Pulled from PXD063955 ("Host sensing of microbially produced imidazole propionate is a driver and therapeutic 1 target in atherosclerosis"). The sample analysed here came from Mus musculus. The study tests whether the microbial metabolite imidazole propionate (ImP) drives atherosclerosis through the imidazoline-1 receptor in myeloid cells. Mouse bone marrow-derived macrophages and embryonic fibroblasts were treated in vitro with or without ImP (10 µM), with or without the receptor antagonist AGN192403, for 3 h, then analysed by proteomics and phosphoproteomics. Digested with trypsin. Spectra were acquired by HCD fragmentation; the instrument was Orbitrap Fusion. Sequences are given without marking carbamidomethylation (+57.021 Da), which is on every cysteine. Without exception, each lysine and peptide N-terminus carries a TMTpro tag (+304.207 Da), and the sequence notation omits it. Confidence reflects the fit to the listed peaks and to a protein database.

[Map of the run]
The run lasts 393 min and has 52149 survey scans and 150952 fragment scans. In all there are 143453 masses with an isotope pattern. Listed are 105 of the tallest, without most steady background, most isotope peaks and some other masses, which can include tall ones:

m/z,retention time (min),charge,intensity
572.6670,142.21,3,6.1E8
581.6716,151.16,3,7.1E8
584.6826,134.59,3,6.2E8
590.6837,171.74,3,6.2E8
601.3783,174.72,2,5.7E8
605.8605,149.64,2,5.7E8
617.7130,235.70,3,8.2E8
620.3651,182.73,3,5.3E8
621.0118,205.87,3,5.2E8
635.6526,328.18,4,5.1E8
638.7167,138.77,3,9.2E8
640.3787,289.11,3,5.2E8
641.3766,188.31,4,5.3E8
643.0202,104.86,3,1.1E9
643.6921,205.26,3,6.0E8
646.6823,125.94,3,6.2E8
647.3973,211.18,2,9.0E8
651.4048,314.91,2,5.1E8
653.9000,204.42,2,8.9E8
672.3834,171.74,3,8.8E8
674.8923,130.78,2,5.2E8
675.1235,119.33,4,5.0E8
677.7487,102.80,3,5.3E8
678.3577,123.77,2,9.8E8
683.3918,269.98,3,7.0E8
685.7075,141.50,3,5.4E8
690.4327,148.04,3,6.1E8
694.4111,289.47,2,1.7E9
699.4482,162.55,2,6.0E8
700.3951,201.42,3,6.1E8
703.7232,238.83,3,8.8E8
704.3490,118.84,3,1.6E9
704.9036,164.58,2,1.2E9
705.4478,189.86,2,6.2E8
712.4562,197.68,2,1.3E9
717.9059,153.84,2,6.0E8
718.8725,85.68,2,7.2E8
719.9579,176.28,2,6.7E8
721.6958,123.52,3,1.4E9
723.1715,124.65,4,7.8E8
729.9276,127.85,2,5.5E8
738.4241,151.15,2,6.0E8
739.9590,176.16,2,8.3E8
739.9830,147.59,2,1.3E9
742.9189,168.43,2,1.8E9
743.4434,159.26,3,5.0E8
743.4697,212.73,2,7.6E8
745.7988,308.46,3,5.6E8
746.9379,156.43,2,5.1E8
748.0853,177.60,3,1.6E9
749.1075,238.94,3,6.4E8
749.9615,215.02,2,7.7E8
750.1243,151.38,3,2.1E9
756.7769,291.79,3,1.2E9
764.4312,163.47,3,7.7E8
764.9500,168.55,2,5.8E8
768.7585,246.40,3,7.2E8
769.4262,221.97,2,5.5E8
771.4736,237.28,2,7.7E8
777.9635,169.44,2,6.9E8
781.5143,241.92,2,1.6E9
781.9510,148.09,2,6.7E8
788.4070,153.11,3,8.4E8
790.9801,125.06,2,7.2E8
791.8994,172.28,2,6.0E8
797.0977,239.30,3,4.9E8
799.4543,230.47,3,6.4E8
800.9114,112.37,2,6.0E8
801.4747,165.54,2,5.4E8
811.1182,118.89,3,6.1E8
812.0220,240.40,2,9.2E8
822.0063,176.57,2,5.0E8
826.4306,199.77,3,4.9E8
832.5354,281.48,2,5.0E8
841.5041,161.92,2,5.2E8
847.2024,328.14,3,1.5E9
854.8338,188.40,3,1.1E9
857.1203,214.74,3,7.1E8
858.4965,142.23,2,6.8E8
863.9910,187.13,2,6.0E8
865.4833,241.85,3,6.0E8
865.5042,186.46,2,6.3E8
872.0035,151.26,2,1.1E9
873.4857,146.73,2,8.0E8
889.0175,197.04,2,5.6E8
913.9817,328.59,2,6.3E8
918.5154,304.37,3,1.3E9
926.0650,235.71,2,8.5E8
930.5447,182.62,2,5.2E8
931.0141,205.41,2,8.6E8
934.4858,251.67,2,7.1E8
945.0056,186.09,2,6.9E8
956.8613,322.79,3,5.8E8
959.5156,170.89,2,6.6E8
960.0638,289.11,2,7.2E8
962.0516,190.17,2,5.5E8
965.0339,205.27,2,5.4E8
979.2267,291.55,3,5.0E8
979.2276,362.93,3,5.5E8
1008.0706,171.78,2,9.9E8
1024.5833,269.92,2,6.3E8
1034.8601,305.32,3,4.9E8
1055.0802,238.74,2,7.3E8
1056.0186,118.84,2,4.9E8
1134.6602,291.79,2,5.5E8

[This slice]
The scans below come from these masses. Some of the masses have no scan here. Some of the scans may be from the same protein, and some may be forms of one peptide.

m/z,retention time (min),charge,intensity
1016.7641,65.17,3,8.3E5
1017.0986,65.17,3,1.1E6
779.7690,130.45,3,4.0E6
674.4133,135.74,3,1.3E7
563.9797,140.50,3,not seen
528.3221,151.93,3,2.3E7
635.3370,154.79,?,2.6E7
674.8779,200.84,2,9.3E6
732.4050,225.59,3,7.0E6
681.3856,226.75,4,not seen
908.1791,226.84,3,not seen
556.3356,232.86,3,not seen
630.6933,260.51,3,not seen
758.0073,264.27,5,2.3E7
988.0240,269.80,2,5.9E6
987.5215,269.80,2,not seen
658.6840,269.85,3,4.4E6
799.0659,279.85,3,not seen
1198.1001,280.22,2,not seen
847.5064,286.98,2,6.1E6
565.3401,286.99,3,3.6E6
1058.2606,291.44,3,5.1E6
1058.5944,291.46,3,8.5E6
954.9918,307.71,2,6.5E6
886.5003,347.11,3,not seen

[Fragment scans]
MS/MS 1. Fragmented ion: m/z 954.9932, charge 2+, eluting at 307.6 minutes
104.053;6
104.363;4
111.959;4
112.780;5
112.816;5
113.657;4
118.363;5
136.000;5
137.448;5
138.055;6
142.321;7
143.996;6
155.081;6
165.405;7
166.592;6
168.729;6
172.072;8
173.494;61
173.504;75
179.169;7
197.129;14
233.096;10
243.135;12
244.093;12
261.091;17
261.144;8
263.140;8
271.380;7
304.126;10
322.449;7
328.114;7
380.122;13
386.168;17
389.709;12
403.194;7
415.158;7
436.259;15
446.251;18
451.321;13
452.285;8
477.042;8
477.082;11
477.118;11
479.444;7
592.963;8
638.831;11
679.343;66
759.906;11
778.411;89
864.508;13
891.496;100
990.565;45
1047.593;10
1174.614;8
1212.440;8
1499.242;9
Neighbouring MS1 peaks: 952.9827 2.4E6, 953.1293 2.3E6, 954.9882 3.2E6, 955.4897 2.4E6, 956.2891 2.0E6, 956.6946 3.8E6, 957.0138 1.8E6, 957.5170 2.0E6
Fragment assignments: 261.14 y(2) +EI, 436.26 b(1) +M, 679.34 b(3) +NE, 778.41 b(4) +V, 891.50 b(5) +I, 990.57 b(6) +V, 1047.59 b(7) +G, 243.14 y(2)-H2O, 172.07 int GN, 233.10 int ME-CO, 244.09 int NE, 261.09 int ME, 386.17 int VGND, 415.16 int GNDQ, 104.05 imm. M
Assignment: MNEVIVGNDQLMEI
Reliability: 0.99

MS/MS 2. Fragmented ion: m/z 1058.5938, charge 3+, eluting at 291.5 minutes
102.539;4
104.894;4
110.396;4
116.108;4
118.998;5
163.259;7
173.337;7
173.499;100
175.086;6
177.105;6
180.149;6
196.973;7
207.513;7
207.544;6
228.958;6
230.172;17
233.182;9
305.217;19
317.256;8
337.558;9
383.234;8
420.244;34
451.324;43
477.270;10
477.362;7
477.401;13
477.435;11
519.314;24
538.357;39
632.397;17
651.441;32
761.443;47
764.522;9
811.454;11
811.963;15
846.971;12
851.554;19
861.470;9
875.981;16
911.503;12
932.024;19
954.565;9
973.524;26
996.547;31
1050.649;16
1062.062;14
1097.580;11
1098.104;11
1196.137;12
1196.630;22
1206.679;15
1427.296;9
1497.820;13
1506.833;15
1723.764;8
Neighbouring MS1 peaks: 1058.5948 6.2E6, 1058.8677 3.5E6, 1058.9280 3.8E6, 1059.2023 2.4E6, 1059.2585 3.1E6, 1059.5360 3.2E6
Fragment assignments: 451.32 y(1) +K, 538.36 y(2) +S, 651.44 y(3) +L, 764.52 y(4) +I, 851.55 y(5) +S, 1050.65 y(7) +AQ, 1206.68 y(17)^2, 420.24 b(1) +D, 519.31 b(2) +V, 632.40 b(3) +L, 761.44 b(4) +E, 973.52 b(6) +PD, 811.45 b(9)^2 +KSE, 846.97 b(10)^2 +A, 932.02 b(12)^2 +GL, 996.55 b(13)^2 +E, 1062.06 b(14)^2 +M, 1097.58 b(15)^2 +A, 875.98 y(14)-NH3^2, 1196.14 b(17)-H2O^2, 1196.63 b(17)-NH3^2, 861.47 int PDKSE, 305.22 tag ion
Assignment: DVLEPDKSEAGLEMAQSILSK with an M+1 precursor
Reliability: 0.99

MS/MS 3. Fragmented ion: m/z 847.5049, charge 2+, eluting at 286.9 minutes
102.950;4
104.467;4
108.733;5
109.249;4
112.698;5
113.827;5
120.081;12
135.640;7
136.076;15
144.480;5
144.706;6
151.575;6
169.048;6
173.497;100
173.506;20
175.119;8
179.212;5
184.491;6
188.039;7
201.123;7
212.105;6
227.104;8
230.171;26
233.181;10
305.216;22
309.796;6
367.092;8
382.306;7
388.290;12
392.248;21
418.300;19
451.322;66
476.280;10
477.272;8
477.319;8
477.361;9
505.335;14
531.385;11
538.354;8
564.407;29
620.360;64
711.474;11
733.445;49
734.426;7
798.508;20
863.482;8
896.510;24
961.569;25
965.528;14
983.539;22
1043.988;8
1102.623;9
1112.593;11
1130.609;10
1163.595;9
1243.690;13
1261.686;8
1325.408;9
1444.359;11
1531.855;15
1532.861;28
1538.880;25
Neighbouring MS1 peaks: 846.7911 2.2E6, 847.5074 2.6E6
Fragment assignments: 451.32 y(1) +K, 564.41 y(2) +I, 711.47 y(3) +F, 798.51 y(4) +S, 961.57 y(5) +Y, 392.25 b(1) +S, 505.34 b(2) +L, 620.36 b(3) +D, 733.45 b(4) +I, 896.51 b(5) +Y, 983.54 b(6) +S, 1130.61 b(7) +F, 1243.69 b(8) +I, 965.53 b(6)-H2O, 1112.59 b(7)-H2O, 1102.62 a(7), 120.08 imm. F, 136.08 imm. Y, 305.22 tag ion
Assignment: SLDIYSFIK
Reliability: 0.99

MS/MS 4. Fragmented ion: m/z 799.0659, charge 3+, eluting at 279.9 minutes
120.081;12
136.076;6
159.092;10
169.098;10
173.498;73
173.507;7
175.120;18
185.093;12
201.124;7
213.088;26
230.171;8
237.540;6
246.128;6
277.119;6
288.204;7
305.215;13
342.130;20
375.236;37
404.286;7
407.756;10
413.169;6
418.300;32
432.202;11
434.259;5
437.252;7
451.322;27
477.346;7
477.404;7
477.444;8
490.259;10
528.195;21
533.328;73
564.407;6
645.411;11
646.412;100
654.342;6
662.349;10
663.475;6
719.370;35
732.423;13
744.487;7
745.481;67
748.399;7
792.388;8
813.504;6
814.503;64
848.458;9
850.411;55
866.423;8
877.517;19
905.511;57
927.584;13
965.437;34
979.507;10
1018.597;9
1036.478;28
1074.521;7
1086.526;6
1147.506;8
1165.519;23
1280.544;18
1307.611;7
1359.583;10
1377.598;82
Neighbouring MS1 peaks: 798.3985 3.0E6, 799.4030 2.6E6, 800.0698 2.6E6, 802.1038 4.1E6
Fragment assignments: 175.12 y(1) +R, 288.20 y(2) +L, 375.24 y(3) +S, 490.26 y(4) +D, 662.35 y(6) +TA, 719.37 y(7) +G, 850.41 y(8) +M, 965.44 y(9) +D, 1036.48 y(10) +A, 1165.52 y(11) +E, 1280.54 y(12) +D, 1377.60 y(13) +P, 418.30 b(1) +L, 533.33 b(2) +D, 646.41 b(3) +I, 745.48 b(4) +V, 905.51 b(5) +C, 1018.60 b(6) +I, 1147.51 y(11)-H2O, 1359.58 y(13)-H2O, 877.52 a(5), 185.09 int PD-CO, 201.12 int SL, 213.09 int PD, 342.13 int PDE, 413.17 int PDEA, 528.20 int PDEAD, 305.22 tag ion
Assignment: LDIVCIPDEADMGTADSLR
Reliability: 0.99

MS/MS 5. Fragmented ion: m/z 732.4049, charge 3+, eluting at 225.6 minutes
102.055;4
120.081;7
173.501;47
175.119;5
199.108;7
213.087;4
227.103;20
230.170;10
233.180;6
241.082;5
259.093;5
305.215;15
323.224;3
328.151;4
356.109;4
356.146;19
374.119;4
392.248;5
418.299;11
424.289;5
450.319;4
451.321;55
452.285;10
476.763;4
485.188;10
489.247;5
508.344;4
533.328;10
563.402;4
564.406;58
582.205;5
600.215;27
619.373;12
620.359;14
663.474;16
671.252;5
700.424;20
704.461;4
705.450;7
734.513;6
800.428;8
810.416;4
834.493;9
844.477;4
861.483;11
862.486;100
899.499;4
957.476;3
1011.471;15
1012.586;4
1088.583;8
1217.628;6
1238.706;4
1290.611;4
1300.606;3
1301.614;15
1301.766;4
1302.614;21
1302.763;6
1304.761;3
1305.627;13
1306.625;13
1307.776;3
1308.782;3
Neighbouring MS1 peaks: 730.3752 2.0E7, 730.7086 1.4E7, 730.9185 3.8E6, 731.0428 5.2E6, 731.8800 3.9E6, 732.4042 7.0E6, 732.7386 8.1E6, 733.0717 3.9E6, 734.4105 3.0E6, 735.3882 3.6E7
Fragment assignments: 451.32 y(1) +K, 564.41 y(2) +L, 663.47 y(3) +V, 734.51 y(4) +A, 418.30 b(1) +L, 533.33 b(2) +D, 620.36 b(3) +S, 862.49 b(5) +LE, 1088.58 b(7) +PE, 1217.63 b(8) +E, 844.48 b(5)-H2O, 834.49 a(5), 356.11 int EED-H2O, 356.15 int EPE, 374.12 int EED, 485.19 int EPEE, 600.22 int PEEED, 671.25 int PEEEDA, 102.06 imm. E, 305.22 tag ion
Assignment: LDSLEPEEEDAVLK
Reliability: 0.99

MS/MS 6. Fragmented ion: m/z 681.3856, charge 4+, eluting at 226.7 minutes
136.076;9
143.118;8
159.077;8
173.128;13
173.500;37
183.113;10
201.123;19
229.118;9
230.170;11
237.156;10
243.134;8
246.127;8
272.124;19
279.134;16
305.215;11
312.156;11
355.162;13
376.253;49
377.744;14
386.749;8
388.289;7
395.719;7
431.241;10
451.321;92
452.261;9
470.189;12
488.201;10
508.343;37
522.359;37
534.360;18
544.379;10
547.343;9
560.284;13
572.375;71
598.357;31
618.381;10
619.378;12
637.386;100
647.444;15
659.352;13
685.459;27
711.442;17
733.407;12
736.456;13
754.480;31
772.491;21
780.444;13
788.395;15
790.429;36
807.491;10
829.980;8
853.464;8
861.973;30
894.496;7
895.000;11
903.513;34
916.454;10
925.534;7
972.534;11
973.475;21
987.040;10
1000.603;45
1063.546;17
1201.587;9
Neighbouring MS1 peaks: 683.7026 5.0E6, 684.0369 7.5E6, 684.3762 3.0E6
Fragment assignments: 451.32 y(1) +K, 522.36 y(2) +A, 637.39 y(3) +D, 807.49 y(5) +GI, 861.97 y(13)^2, 376.25 b(1) +A, 572.38 b(3) +PV, 685.46 b(4) +L, 772.49 b(5) +S, 1000.60 b(7) +ID, 780.44 b(12)^2, 829.98 b(13)^2 +V, 894.50 b(14)^2 +E, 987.04 b(16)^2 +QG, 619.38 y(3)-H2O, 853.46 y(13)-NH3^2, 754.48 b(5)-H2O, 544.38 a(3), 173.13 int LS-CO, 183.11 int LS-H2O, 201.12 int LS, 229.12 int ID, 431.24 int PPVH, 560.28 int PPVHE, 659.35 int PPVHEV, 305.22 tag ion, 895.00 b(14)^2+i
Assignment: APVLSIDPPVHEVEQGIDAK
Reliability: 0.99
Likely interfering peptide: EIADGLCLEVEGK (3+, m/z 681.04): 508.34 y(2), 547.34 b(2), 618.38 b(3), 733.41 b(4), 736.46 y(4), 790.43 b(5), 903.51 b(6), 1063.55 b(7)

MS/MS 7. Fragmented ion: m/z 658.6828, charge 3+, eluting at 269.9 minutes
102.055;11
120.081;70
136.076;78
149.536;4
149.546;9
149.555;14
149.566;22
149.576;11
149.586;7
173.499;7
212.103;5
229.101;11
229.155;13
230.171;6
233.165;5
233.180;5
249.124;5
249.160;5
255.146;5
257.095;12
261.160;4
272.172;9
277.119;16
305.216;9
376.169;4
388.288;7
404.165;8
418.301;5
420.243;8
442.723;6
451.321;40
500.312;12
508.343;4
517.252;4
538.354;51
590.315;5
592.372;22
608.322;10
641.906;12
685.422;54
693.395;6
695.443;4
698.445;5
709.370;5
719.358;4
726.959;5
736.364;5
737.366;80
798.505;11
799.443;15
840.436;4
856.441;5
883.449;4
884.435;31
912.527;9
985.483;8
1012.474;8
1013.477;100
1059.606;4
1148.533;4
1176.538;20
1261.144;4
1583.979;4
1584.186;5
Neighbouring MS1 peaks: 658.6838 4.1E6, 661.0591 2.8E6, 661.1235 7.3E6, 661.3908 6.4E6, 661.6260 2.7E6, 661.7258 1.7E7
Fragment assignments: 451.32 y(1) +K, 538.35 y(2) +S, 685.42 y(3) +F, 798.51 y(4) +L, 420.24 b(1) +D, 608.32 b(3) +TS, 737.37 b(4) +E, 884.44 b(5) +F, 1013.48 b(6) +E, 1176.54 b(7) +Y, 590.32 b(3)-H2O, 719.36 b(4)-H2O, 709.37 a(4), 856.44 a(5), 985.48 a(6), 233.17 int LF-CO, 249.12 int EF-CO, 261.16 int LF, 277.12 int EF, 102.06 imm. E, 120.08 imm. F, 136.08 imm. Y, 305.22 tag ion
Assignment: DTSEFEYLFSK
Reliability: 0.99

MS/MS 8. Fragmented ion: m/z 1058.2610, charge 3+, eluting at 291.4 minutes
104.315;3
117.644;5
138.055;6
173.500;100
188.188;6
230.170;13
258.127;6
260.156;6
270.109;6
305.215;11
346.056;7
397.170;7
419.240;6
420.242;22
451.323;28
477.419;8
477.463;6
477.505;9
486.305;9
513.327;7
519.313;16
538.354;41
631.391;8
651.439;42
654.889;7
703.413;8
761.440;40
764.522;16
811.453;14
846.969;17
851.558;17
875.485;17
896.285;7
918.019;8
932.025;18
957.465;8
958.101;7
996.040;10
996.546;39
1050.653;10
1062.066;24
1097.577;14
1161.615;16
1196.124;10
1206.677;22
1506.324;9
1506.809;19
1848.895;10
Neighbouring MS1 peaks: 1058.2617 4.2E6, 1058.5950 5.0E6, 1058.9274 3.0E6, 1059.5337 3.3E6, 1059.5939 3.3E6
Fragment assignments: 451.32 y(1) +K, 538.35 y(2) +S, 651.44 y(3) +L, 764.52 y(4) +I, 851.56 y(5) +S, 1050.65 y(7) +AQ, 1206.68 y(17)^2, 420.24 b(1) +D, 519.31 b(2) +V, 761.44 b(4) +LE, 703.41 b(7)^2 +PDK, 811.45 b(9)^2 +SE, 846.97 b(10)^2 +A, 875.49 b(11)^2 +G, 932.03 b(12)^2 +L, 996.55 b(13)^2 +E, 1062.07 b(14)^2 +M, 1097.58 b(15)^2 +A, 1161.62 b(16)^2 +Q, 1196.12 b(17)-H2O^2, 305.22 tag ion
Assignment: DVLEPDKSEAGLEMAQSILSK
Reliability: 0.99

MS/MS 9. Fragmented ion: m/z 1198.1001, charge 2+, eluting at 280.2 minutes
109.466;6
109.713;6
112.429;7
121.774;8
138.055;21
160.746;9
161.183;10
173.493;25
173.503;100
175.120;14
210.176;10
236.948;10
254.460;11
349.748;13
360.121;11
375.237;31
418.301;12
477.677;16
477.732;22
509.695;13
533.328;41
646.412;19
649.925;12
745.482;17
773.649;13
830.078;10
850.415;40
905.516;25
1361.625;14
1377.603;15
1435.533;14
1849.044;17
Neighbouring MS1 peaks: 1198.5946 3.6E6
Same neutral mass as scan 4, in a different charge state and at about the same time. The peaks in common include scan 4's b(2), b(3), b(4), b(5), y(1), y(3), y(8) and y(13).
Fragment assignments: 175.12 y(1) +R, 375.24 y(3) +SL, 850.42 y(8), 1377.60 y(13), 418.30 b(1) +L, 533.33 b(2) +D, 646.41 b(3) +I, 745.48 b(4) +V, 905.52 b(5) +C
Assignment: LDIVCIPDEADMGTADSLR
Reliability: 0.99

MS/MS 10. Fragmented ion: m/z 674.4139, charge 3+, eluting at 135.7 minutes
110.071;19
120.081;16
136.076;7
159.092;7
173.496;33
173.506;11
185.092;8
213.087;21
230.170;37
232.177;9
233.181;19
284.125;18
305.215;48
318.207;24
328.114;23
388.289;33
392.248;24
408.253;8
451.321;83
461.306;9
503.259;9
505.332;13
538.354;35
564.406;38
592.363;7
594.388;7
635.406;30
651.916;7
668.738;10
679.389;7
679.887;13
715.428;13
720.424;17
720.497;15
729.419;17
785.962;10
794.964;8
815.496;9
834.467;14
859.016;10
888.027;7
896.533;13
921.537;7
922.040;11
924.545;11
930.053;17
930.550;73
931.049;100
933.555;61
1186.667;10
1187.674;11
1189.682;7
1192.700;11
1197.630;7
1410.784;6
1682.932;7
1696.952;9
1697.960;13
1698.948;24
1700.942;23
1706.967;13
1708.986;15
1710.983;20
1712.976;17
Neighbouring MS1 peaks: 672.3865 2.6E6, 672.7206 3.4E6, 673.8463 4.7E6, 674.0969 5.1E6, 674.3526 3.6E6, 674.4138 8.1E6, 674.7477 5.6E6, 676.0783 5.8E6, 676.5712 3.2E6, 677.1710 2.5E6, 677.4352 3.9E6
Fragment assignments: 451.32 y(1) +K, 564.41 y(2) +L, 715.43 y(9)^2, 505.33 b(2) +IS, 592.36 b(3) +S, 679.89 b(9)^2, 729.42 b(10)^2 +V, 785.96 b(11)^2 +L, 668.74 p-NH3^3, 120.08 imm. F, 136.08 imm. Y, 305.22 tag ion
Assignment: ISSYGRFSRVLK
Reliability: 0.80
Alternatives: SISYGRFSRVLK 0.10
The peaks leave doubt about the order of one residue pair.

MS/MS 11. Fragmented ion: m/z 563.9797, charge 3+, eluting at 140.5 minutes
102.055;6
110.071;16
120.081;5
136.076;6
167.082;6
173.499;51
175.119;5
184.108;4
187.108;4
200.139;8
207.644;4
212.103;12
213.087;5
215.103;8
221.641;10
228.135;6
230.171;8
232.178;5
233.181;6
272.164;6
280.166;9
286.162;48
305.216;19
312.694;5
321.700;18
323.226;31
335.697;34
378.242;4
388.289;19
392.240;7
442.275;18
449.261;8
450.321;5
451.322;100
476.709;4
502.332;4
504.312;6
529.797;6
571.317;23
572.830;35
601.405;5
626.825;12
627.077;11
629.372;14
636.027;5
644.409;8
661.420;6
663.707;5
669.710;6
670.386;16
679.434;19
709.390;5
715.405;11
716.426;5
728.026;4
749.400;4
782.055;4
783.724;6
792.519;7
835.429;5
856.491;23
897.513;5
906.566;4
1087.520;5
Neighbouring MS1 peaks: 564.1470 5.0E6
Fragment assignments: 175.12 y(1) +R, 442.28 b(1) +H, 221.64 b(1)^2, 571.32 b(2) +E, 286.16 b(2)^2, 670.39 b(3) +V, 335.70 b(3)^2, 392.24 b(4)^2 +L, 749.40 b(11)-H2O^2, 102.06 imm. E, 110.07 imm. H, 136.08 imm. Y, 305.22 tag ion
Assignment: HEVLEGNVGYLR
Reliability: 0.90

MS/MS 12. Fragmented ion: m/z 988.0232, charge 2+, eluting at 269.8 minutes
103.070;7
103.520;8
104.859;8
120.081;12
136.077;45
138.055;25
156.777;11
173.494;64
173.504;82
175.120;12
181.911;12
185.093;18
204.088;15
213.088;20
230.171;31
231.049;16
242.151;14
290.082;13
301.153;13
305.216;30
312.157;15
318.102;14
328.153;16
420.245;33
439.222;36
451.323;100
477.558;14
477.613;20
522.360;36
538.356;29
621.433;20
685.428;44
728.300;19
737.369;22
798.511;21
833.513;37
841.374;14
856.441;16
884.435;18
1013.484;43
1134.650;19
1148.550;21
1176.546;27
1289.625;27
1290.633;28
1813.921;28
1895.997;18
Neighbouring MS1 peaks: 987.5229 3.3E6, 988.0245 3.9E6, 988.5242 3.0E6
Fragment assignments: 451.32 y(1) +K, 538.36 y(2) +S, 685.43 y(3) +F, 798.51 y(4) +L, 420.25 b(1) +D, 737.37 b(4) +TSE, 884.44 b(5) +F, 1013.48 b(6) +E, 1176.55 b(7) +Y, 1289.63 b(8) +L, 856.44 a(5), 1148.55 a(7), 120.08 imm. F, 136.08 imm. Y, 305.22 tag ion, 1290.63 b(8)+i
Assignment: DTSEFEYLFSK with an M+1 precursor
Reliability: 0.99

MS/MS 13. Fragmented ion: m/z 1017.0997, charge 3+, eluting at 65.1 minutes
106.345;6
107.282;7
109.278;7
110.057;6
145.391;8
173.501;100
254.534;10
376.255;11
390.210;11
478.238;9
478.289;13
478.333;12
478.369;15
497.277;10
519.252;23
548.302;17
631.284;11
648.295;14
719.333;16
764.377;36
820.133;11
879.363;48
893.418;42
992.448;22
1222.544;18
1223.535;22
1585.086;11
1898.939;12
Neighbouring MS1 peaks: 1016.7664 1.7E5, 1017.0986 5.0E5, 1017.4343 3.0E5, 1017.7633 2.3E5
Fragment assignments: 390.21 y(3) +SQR, 519.25 y(4) +E, 648.30 y(5) +E, 719.33 y(6) +A, 879.36 y(7) +C, 992.45 y(8) +L, 1222.54 y(10) +TE, 376.26 b(1) +A, 548.30 b(3) +GD, 764.38 b(5) +SE, 893.42 b(6) +E, 1223.54 b(9) +NTD
Assignment: AGDSEENTDTGNTDDTELCAEESQR with an M+1 precursor
Reliability: 0.95

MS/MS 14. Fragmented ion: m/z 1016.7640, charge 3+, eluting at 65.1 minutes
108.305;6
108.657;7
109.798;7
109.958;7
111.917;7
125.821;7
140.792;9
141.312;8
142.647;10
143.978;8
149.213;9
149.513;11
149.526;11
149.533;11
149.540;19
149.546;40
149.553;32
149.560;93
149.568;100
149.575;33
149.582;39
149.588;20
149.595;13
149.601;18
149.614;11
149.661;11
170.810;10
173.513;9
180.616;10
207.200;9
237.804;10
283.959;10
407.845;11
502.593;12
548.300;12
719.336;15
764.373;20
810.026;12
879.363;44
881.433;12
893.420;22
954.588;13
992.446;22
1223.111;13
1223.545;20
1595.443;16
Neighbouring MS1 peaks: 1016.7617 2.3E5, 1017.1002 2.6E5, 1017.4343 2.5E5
Fragment assignments: 719.34 y(6), 879.36 y(7) +C, 992.45 y(8) +L, 548.30 b(3) +AGD, 764.37 b(5) +SE, 893.42 b(6) +E, 1223.55 b(9) +NTD
Assignment: AGDSEENTDTGNTDDTELCAEESQR
Reliability: 0.90

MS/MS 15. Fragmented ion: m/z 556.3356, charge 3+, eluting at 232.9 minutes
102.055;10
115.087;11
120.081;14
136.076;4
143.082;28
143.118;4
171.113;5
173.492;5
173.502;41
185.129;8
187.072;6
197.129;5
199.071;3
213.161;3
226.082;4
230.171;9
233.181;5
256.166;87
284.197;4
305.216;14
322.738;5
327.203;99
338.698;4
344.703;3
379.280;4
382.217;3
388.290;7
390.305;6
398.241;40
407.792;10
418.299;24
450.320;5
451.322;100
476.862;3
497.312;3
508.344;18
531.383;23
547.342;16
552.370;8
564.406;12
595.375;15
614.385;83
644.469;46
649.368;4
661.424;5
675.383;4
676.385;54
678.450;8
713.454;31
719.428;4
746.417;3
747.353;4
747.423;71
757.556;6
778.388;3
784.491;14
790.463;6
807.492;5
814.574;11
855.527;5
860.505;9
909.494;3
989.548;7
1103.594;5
Fragment assignments: 451.32 y(1) +K, 564.41 y(2) +L, 678.45 y(3) +N, 807.49 y(4) +E, 418.30 b(1) +L, 547.34 b(2) +E, 676.39 b(3) +E, 747.42 b(4) +A, 860.51 b(5) +I, 989.55 b(6) +E, 1103.59 b(7) +N, 661.42 y(3)-NH3, 790.46 y(4)-NH3, 390.31 a(1), 719.43 a(4), 102.06 imm. E, 305.22 tag ion
Assignment: LEEAIENLK
Reliability: 0.99

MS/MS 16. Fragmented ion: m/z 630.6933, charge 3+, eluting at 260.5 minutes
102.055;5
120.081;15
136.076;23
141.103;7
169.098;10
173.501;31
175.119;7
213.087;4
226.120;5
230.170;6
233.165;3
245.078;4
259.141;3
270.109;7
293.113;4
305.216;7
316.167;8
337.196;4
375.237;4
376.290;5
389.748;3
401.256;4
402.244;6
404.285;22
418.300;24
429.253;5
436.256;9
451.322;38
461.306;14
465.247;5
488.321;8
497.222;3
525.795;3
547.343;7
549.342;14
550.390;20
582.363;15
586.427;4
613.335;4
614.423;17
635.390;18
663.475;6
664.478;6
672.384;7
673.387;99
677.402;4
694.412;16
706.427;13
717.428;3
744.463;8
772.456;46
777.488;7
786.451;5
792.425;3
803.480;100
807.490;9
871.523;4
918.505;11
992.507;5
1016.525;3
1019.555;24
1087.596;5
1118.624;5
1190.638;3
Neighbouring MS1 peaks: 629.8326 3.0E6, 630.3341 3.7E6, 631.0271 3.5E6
Fragment assignments: 175.12 y(1) +R, 375.24 y(3) +VT, 488.32 y(4) +L, 635.39 y(5) +F, 706.43 y(6) +A, 803.48 y(7) +P, 402.24 y(7)^2, 918.51 y(8) +D, 1019.56 y(9) +T, 1118.62 y(10) +V, 404.29 b(1) +V, 461.31 b(2) +G, 673.39 b(4) +PD, 772.46 b(5) +V, 871.52 b(6) +V, 1087.60 b(8) +TD, 259.14 y(2)-NH3, 786.45 y(7)-NH3, 376.29 a(1), 744.46 a(5), 141.10 int PA-CO, 169.10 int PA, 213.09 int PD, 270.11 int GPD, 316.17 int PAF, 429.25 int PAFL, 120.08 imm. F, 305.22 tag ion
Assignment: VGPDVVTDPAFLVTR
Reliability: 0.99

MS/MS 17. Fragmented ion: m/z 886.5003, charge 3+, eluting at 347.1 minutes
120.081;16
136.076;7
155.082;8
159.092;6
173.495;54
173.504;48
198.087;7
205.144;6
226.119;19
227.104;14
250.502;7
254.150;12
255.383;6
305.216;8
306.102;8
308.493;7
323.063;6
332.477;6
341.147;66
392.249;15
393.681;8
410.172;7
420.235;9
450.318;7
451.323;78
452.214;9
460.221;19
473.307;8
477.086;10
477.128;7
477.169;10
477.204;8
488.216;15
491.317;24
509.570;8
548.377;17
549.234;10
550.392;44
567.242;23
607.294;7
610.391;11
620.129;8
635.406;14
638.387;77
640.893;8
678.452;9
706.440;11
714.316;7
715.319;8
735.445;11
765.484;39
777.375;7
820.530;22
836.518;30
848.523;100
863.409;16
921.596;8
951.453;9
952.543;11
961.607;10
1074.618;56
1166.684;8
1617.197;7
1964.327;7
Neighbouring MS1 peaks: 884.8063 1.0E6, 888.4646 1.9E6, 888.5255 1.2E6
Fragment assignments: 451.32 y(1) +K, 550.39 y(2) +V, 678.45 y(3) +Q, 765.48 y(4) +S, 836.52 y(5) +A, 392.25 b(1) +S, 491.32 b(2) +V, 638.39 b(3) +F, 735.45 b(4) +P, 848.52 b(5) +L, 1074.62 b(7) +PE, 473.31 b(2)-H2O, 610.39 a(3), 820.53 a(5), 226.12 int PQ, 227.10 int PE, 341.15 int PQD, 410.17 int DFF, 452.21 int PEPQ, 488.22 int PQDF, 567.24 int PEPQD, 714.32 int PEPQDF, 120.08 imm. F, 305.22 tag ion
Assignment: SVFPLPEPQDFFLASQVK
Reliability: 0.99

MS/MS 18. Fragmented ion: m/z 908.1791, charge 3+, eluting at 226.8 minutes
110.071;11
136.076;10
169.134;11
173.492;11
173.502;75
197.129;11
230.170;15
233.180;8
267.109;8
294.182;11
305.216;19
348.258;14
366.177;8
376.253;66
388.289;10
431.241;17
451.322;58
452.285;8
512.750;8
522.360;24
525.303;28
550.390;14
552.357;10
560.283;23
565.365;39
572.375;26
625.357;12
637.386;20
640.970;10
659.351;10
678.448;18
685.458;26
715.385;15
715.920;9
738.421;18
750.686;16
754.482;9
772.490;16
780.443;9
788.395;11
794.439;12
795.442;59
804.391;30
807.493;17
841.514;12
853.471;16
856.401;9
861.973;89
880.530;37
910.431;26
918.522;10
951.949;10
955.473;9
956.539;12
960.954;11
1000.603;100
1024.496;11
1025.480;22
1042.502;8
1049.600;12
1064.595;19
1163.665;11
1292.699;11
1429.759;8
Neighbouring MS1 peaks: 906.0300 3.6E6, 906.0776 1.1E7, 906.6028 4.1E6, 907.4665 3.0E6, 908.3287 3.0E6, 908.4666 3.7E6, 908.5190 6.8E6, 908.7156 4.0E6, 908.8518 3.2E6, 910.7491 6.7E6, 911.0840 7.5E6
Same neutral mass as scan 6, at another charge and at about the same time. Recurring here: that scan's b(5), b(7), b(12)^2, y(1), y(2), y(3), y(5) and y(13)^2.
Fragment assignments: 451.32 y(1) +K, 522.36 y(2) +A, 637.39 y(3) +D, 807.49 y(5) +GI, 1064.60 y(7) +EQ, 1163.67 y(8) +V, 1292.70 y(9) +E, 1429.76 y(10) +H, 715.39 y(10)^2, 861.97 y(13)^2 +PPV, 376.25 b(1) +A, 572.38 b(3) +PV, 685.46 b(4) +L, 772.49 b(5) +S, 1000.60 b(7) +ID, 715.92 b(11)^2, 780.44 b(12)^2 +E, 918.52 y(6)-NH3, 754.48 b(5)-H2O, 348.26 a(1), 169.13 int PV-CO, 197.13 int PV, 267.11 int HE, 294.18 int PPV, 366.18 int VHE, 431.24 int PPVH, 560.28 int PPVHE, 625.36 int PVLSID, 659.35 int PPVHEV, 110.07 imm. H, 305.22 tag ion
Assignment: APVLSIDPPVHEVEQGIDAK
Reliability: 0.99

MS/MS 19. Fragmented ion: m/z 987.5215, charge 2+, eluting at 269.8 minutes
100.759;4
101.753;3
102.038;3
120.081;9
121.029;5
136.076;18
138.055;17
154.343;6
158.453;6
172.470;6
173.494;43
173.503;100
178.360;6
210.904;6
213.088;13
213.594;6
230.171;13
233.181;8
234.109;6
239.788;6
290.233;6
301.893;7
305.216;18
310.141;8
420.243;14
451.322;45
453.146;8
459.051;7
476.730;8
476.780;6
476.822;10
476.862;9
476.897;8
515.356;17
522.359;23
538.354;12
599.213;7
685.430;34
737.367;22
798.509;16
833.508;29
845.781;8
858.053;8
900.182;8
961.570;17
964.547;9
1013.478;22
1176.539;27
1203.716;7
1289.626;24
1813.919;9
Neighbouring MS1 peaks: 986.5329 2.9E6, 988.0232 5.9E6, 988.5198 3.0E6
The same neutral mass as scan 7, at another charge and at about the same time. Recurring here: that scan's b(1), b(4), b(6), b(7), y(1), y(2), y(3) and y(4).
Fragment assignments: 451.32 y(1) +K, 538.35 y(2) +S, 685.43 y(3) +F, 798.51 y(4) +L, 961.57 y(5) +Y, 420.24 b(1) +D, 737.37 b(4) +TSE, 1013.48 b(6) +FE, 1176.54 b(7) +Y, 1289.63 b(8) +L, 120.08 imm. F, 136.08 imm. Y, 305.22 tag ion
Assignment: DTSEFEYLFSK
Reliability: 0.99

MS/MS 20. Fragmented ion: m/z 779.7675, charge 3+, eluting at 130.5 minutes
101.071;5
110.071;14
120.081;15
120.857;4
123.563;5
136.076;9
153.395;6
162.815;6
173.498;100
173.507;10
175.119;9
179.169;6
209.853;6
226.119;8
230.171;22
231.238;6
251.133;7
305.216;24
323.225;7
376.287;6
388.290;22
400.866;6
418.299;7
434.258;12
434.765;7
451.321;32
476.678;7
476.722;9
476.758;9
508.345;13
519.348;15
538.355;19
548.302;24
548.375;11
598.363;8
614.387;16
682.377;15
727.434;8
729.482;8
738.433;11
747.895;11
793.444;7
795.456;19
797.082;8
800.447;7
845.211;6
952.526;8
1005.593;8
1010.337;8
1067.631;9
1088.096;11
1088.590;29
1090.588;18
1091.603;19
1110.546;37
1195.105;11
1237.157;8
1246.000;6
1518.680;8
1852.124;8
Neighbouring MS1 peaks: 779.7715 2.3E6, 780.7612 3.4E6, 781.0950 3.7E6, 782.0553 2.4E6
Fragment assignments: 451.32 y(1) +K, 538.36 y(2) +S, 738.43 y(4) +AE, 1110.55 y(7) +PCD, 952.53 y(11)^2, 434.26 b(1) +E, 682.38 b(3) +TF, 795.46 b(4) +L, 614.39 b(5)^2 +K, 800.45 b(8)^2 +PCD, 120.08 imm. F, 305.22 tag ion
Assignment: ETFLKPCDAESK
Reliability: 0.99

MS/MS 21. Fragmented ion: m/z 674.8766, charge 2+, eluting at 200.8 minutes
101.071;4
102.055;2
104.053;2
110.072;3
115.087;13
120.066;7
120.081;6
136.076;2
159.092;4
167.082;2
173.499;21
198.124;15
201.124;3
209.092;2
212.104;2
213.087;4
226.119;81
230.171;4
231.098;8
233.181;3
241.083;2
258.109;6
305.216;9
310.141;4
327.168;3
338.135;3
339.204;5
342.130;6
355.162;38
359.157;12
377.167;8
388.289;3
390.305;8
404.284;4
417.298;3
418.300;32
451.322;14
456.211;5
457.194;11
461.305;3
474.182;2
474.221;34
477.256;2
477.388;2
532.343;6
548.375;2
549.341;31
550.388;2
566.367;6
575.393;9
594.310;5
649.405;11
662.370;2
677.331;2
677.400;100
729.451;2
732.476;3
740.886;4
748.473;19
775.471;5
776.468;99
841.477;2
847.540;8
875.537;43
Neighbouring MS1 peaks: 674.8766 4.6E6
Fragment assignments: 120.07 y(1) +T, 377.17 y(3) +QE, 474.22 y(4) +P, 418.30 b(1) +L, 549.34 b(2) +M, 677.40 b(3) +Q, 776.47 b(4) +V, 875.54 b(5) +V, 102.06 y(1)-H2O, 231.10 y(2)-H2O, 359.16 y(3)-H2O, 456.21 y(4)-H2O, 457.19 y(4)-NH3, 390.31 a(1), 649.41 a(3), 748.47 a(4), 847.54 a(5), 198.12 int PQ-CO, 226.12 int PQ, 258.11 int QE, 355.16 int PQE, 101.07 imm. Q, 104.05 imm. M, 305.22 tag ion
Assignment: LMQVVPQET
Reliability: 0.99

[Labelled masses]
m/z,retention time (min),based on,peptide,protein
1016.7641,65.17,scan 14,AGDSEENTDTGNTDDTELCAEESQR,Fmn1
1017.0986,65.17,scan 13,AGDSEENTDTGNTDDTELCAEESQR with an M+1 precursor,Fmn1
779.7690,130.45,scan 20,ETFLKPCDAESK,Fmn1 (or a close relative)
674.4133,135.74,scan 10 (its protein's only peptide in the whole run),ISSYGRFSRVLK (uncertain),"Prex2, if the peptide is right (rests on one peptide)"
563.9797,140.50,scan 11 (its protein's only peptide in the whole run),HEVLEGNVGYLR,Rbp3 (rests on one peptide)
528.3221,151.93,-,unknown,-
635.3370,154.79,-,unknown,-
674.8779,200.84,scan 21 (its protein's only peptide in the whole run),LMQVVPQET,Slc7a5 (rests on one peptide)
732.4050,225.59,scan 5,LDSLEPEEEDAVLK,Fmn1
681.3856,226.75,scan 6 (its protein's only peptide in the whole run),APVLSIDPPVHEVEQGIDAK,Edc3 (rests on one peptide)
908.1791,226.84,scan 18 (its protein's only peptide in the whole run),APVLSIDPPVHEVEQGIDAK,Edc3 (rests on one peptide)
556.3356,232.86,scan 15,LEEAIENLK,Fmn1 (or a close relative)
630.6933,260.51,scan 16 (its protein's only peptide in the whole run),VGPDVVTDPAFLVTR,Imp3 (rests on one peptide)
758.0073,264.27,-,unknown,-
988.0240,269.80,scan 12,DTSEFEYLFSK with an M+1 precursor,Fmn1 (or a close relative)
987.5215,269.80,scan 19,DTSEFEYLFSK,Fmn1 (or a close relative)
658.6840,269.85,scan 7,DTSEFEYLFSK,Fmn1 (or a close relative)
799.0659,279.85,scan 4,LDIVCIPDEADMGTADSLR,Eif2b3
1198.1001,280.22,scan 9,LDIVCIPDEADMGTADSLR,Eif2b3
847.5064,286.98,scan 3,SLDIYSFIK,Eif2b3
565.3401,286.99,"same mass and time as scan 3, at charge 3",SLDIYSFIK,Eif2b3
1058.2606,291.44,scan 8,DVLEPDKSEAGLEMAQSILSK,Fmn1
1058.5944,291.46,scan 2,DVLEPDKSEAGLEMAQSILSK with an M+1 precursor,Fmn1
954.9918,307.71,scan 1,MNEVIVGNDQLMEI,Eif2b3
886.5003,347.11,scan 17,SVFPLPEPQDFFLASQVK,Fmn1 (or a close relative)

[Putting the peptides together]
- Scans 1, 3, 4 and 9: 3 peptides of Translation initiation factor eIF2B subunit gamma (Eif2b3, B1AUN2). These scans cover residues 73-91, 260-268 and 439-452 of its 452 residues.
- Scans 2, 5, 7, 8, 12, 13, 14, 15, 17, 19 and 20: 7 peptides of Isoform 5 of Formin-1 (Fmn1, Q05860-5). These scans cover residues 12-32, 45-58, 184-208, 538-546, 585-596, 799-809 and 1030-1047 of its 1204 residues. 4 of the peptides could also come from a close relative.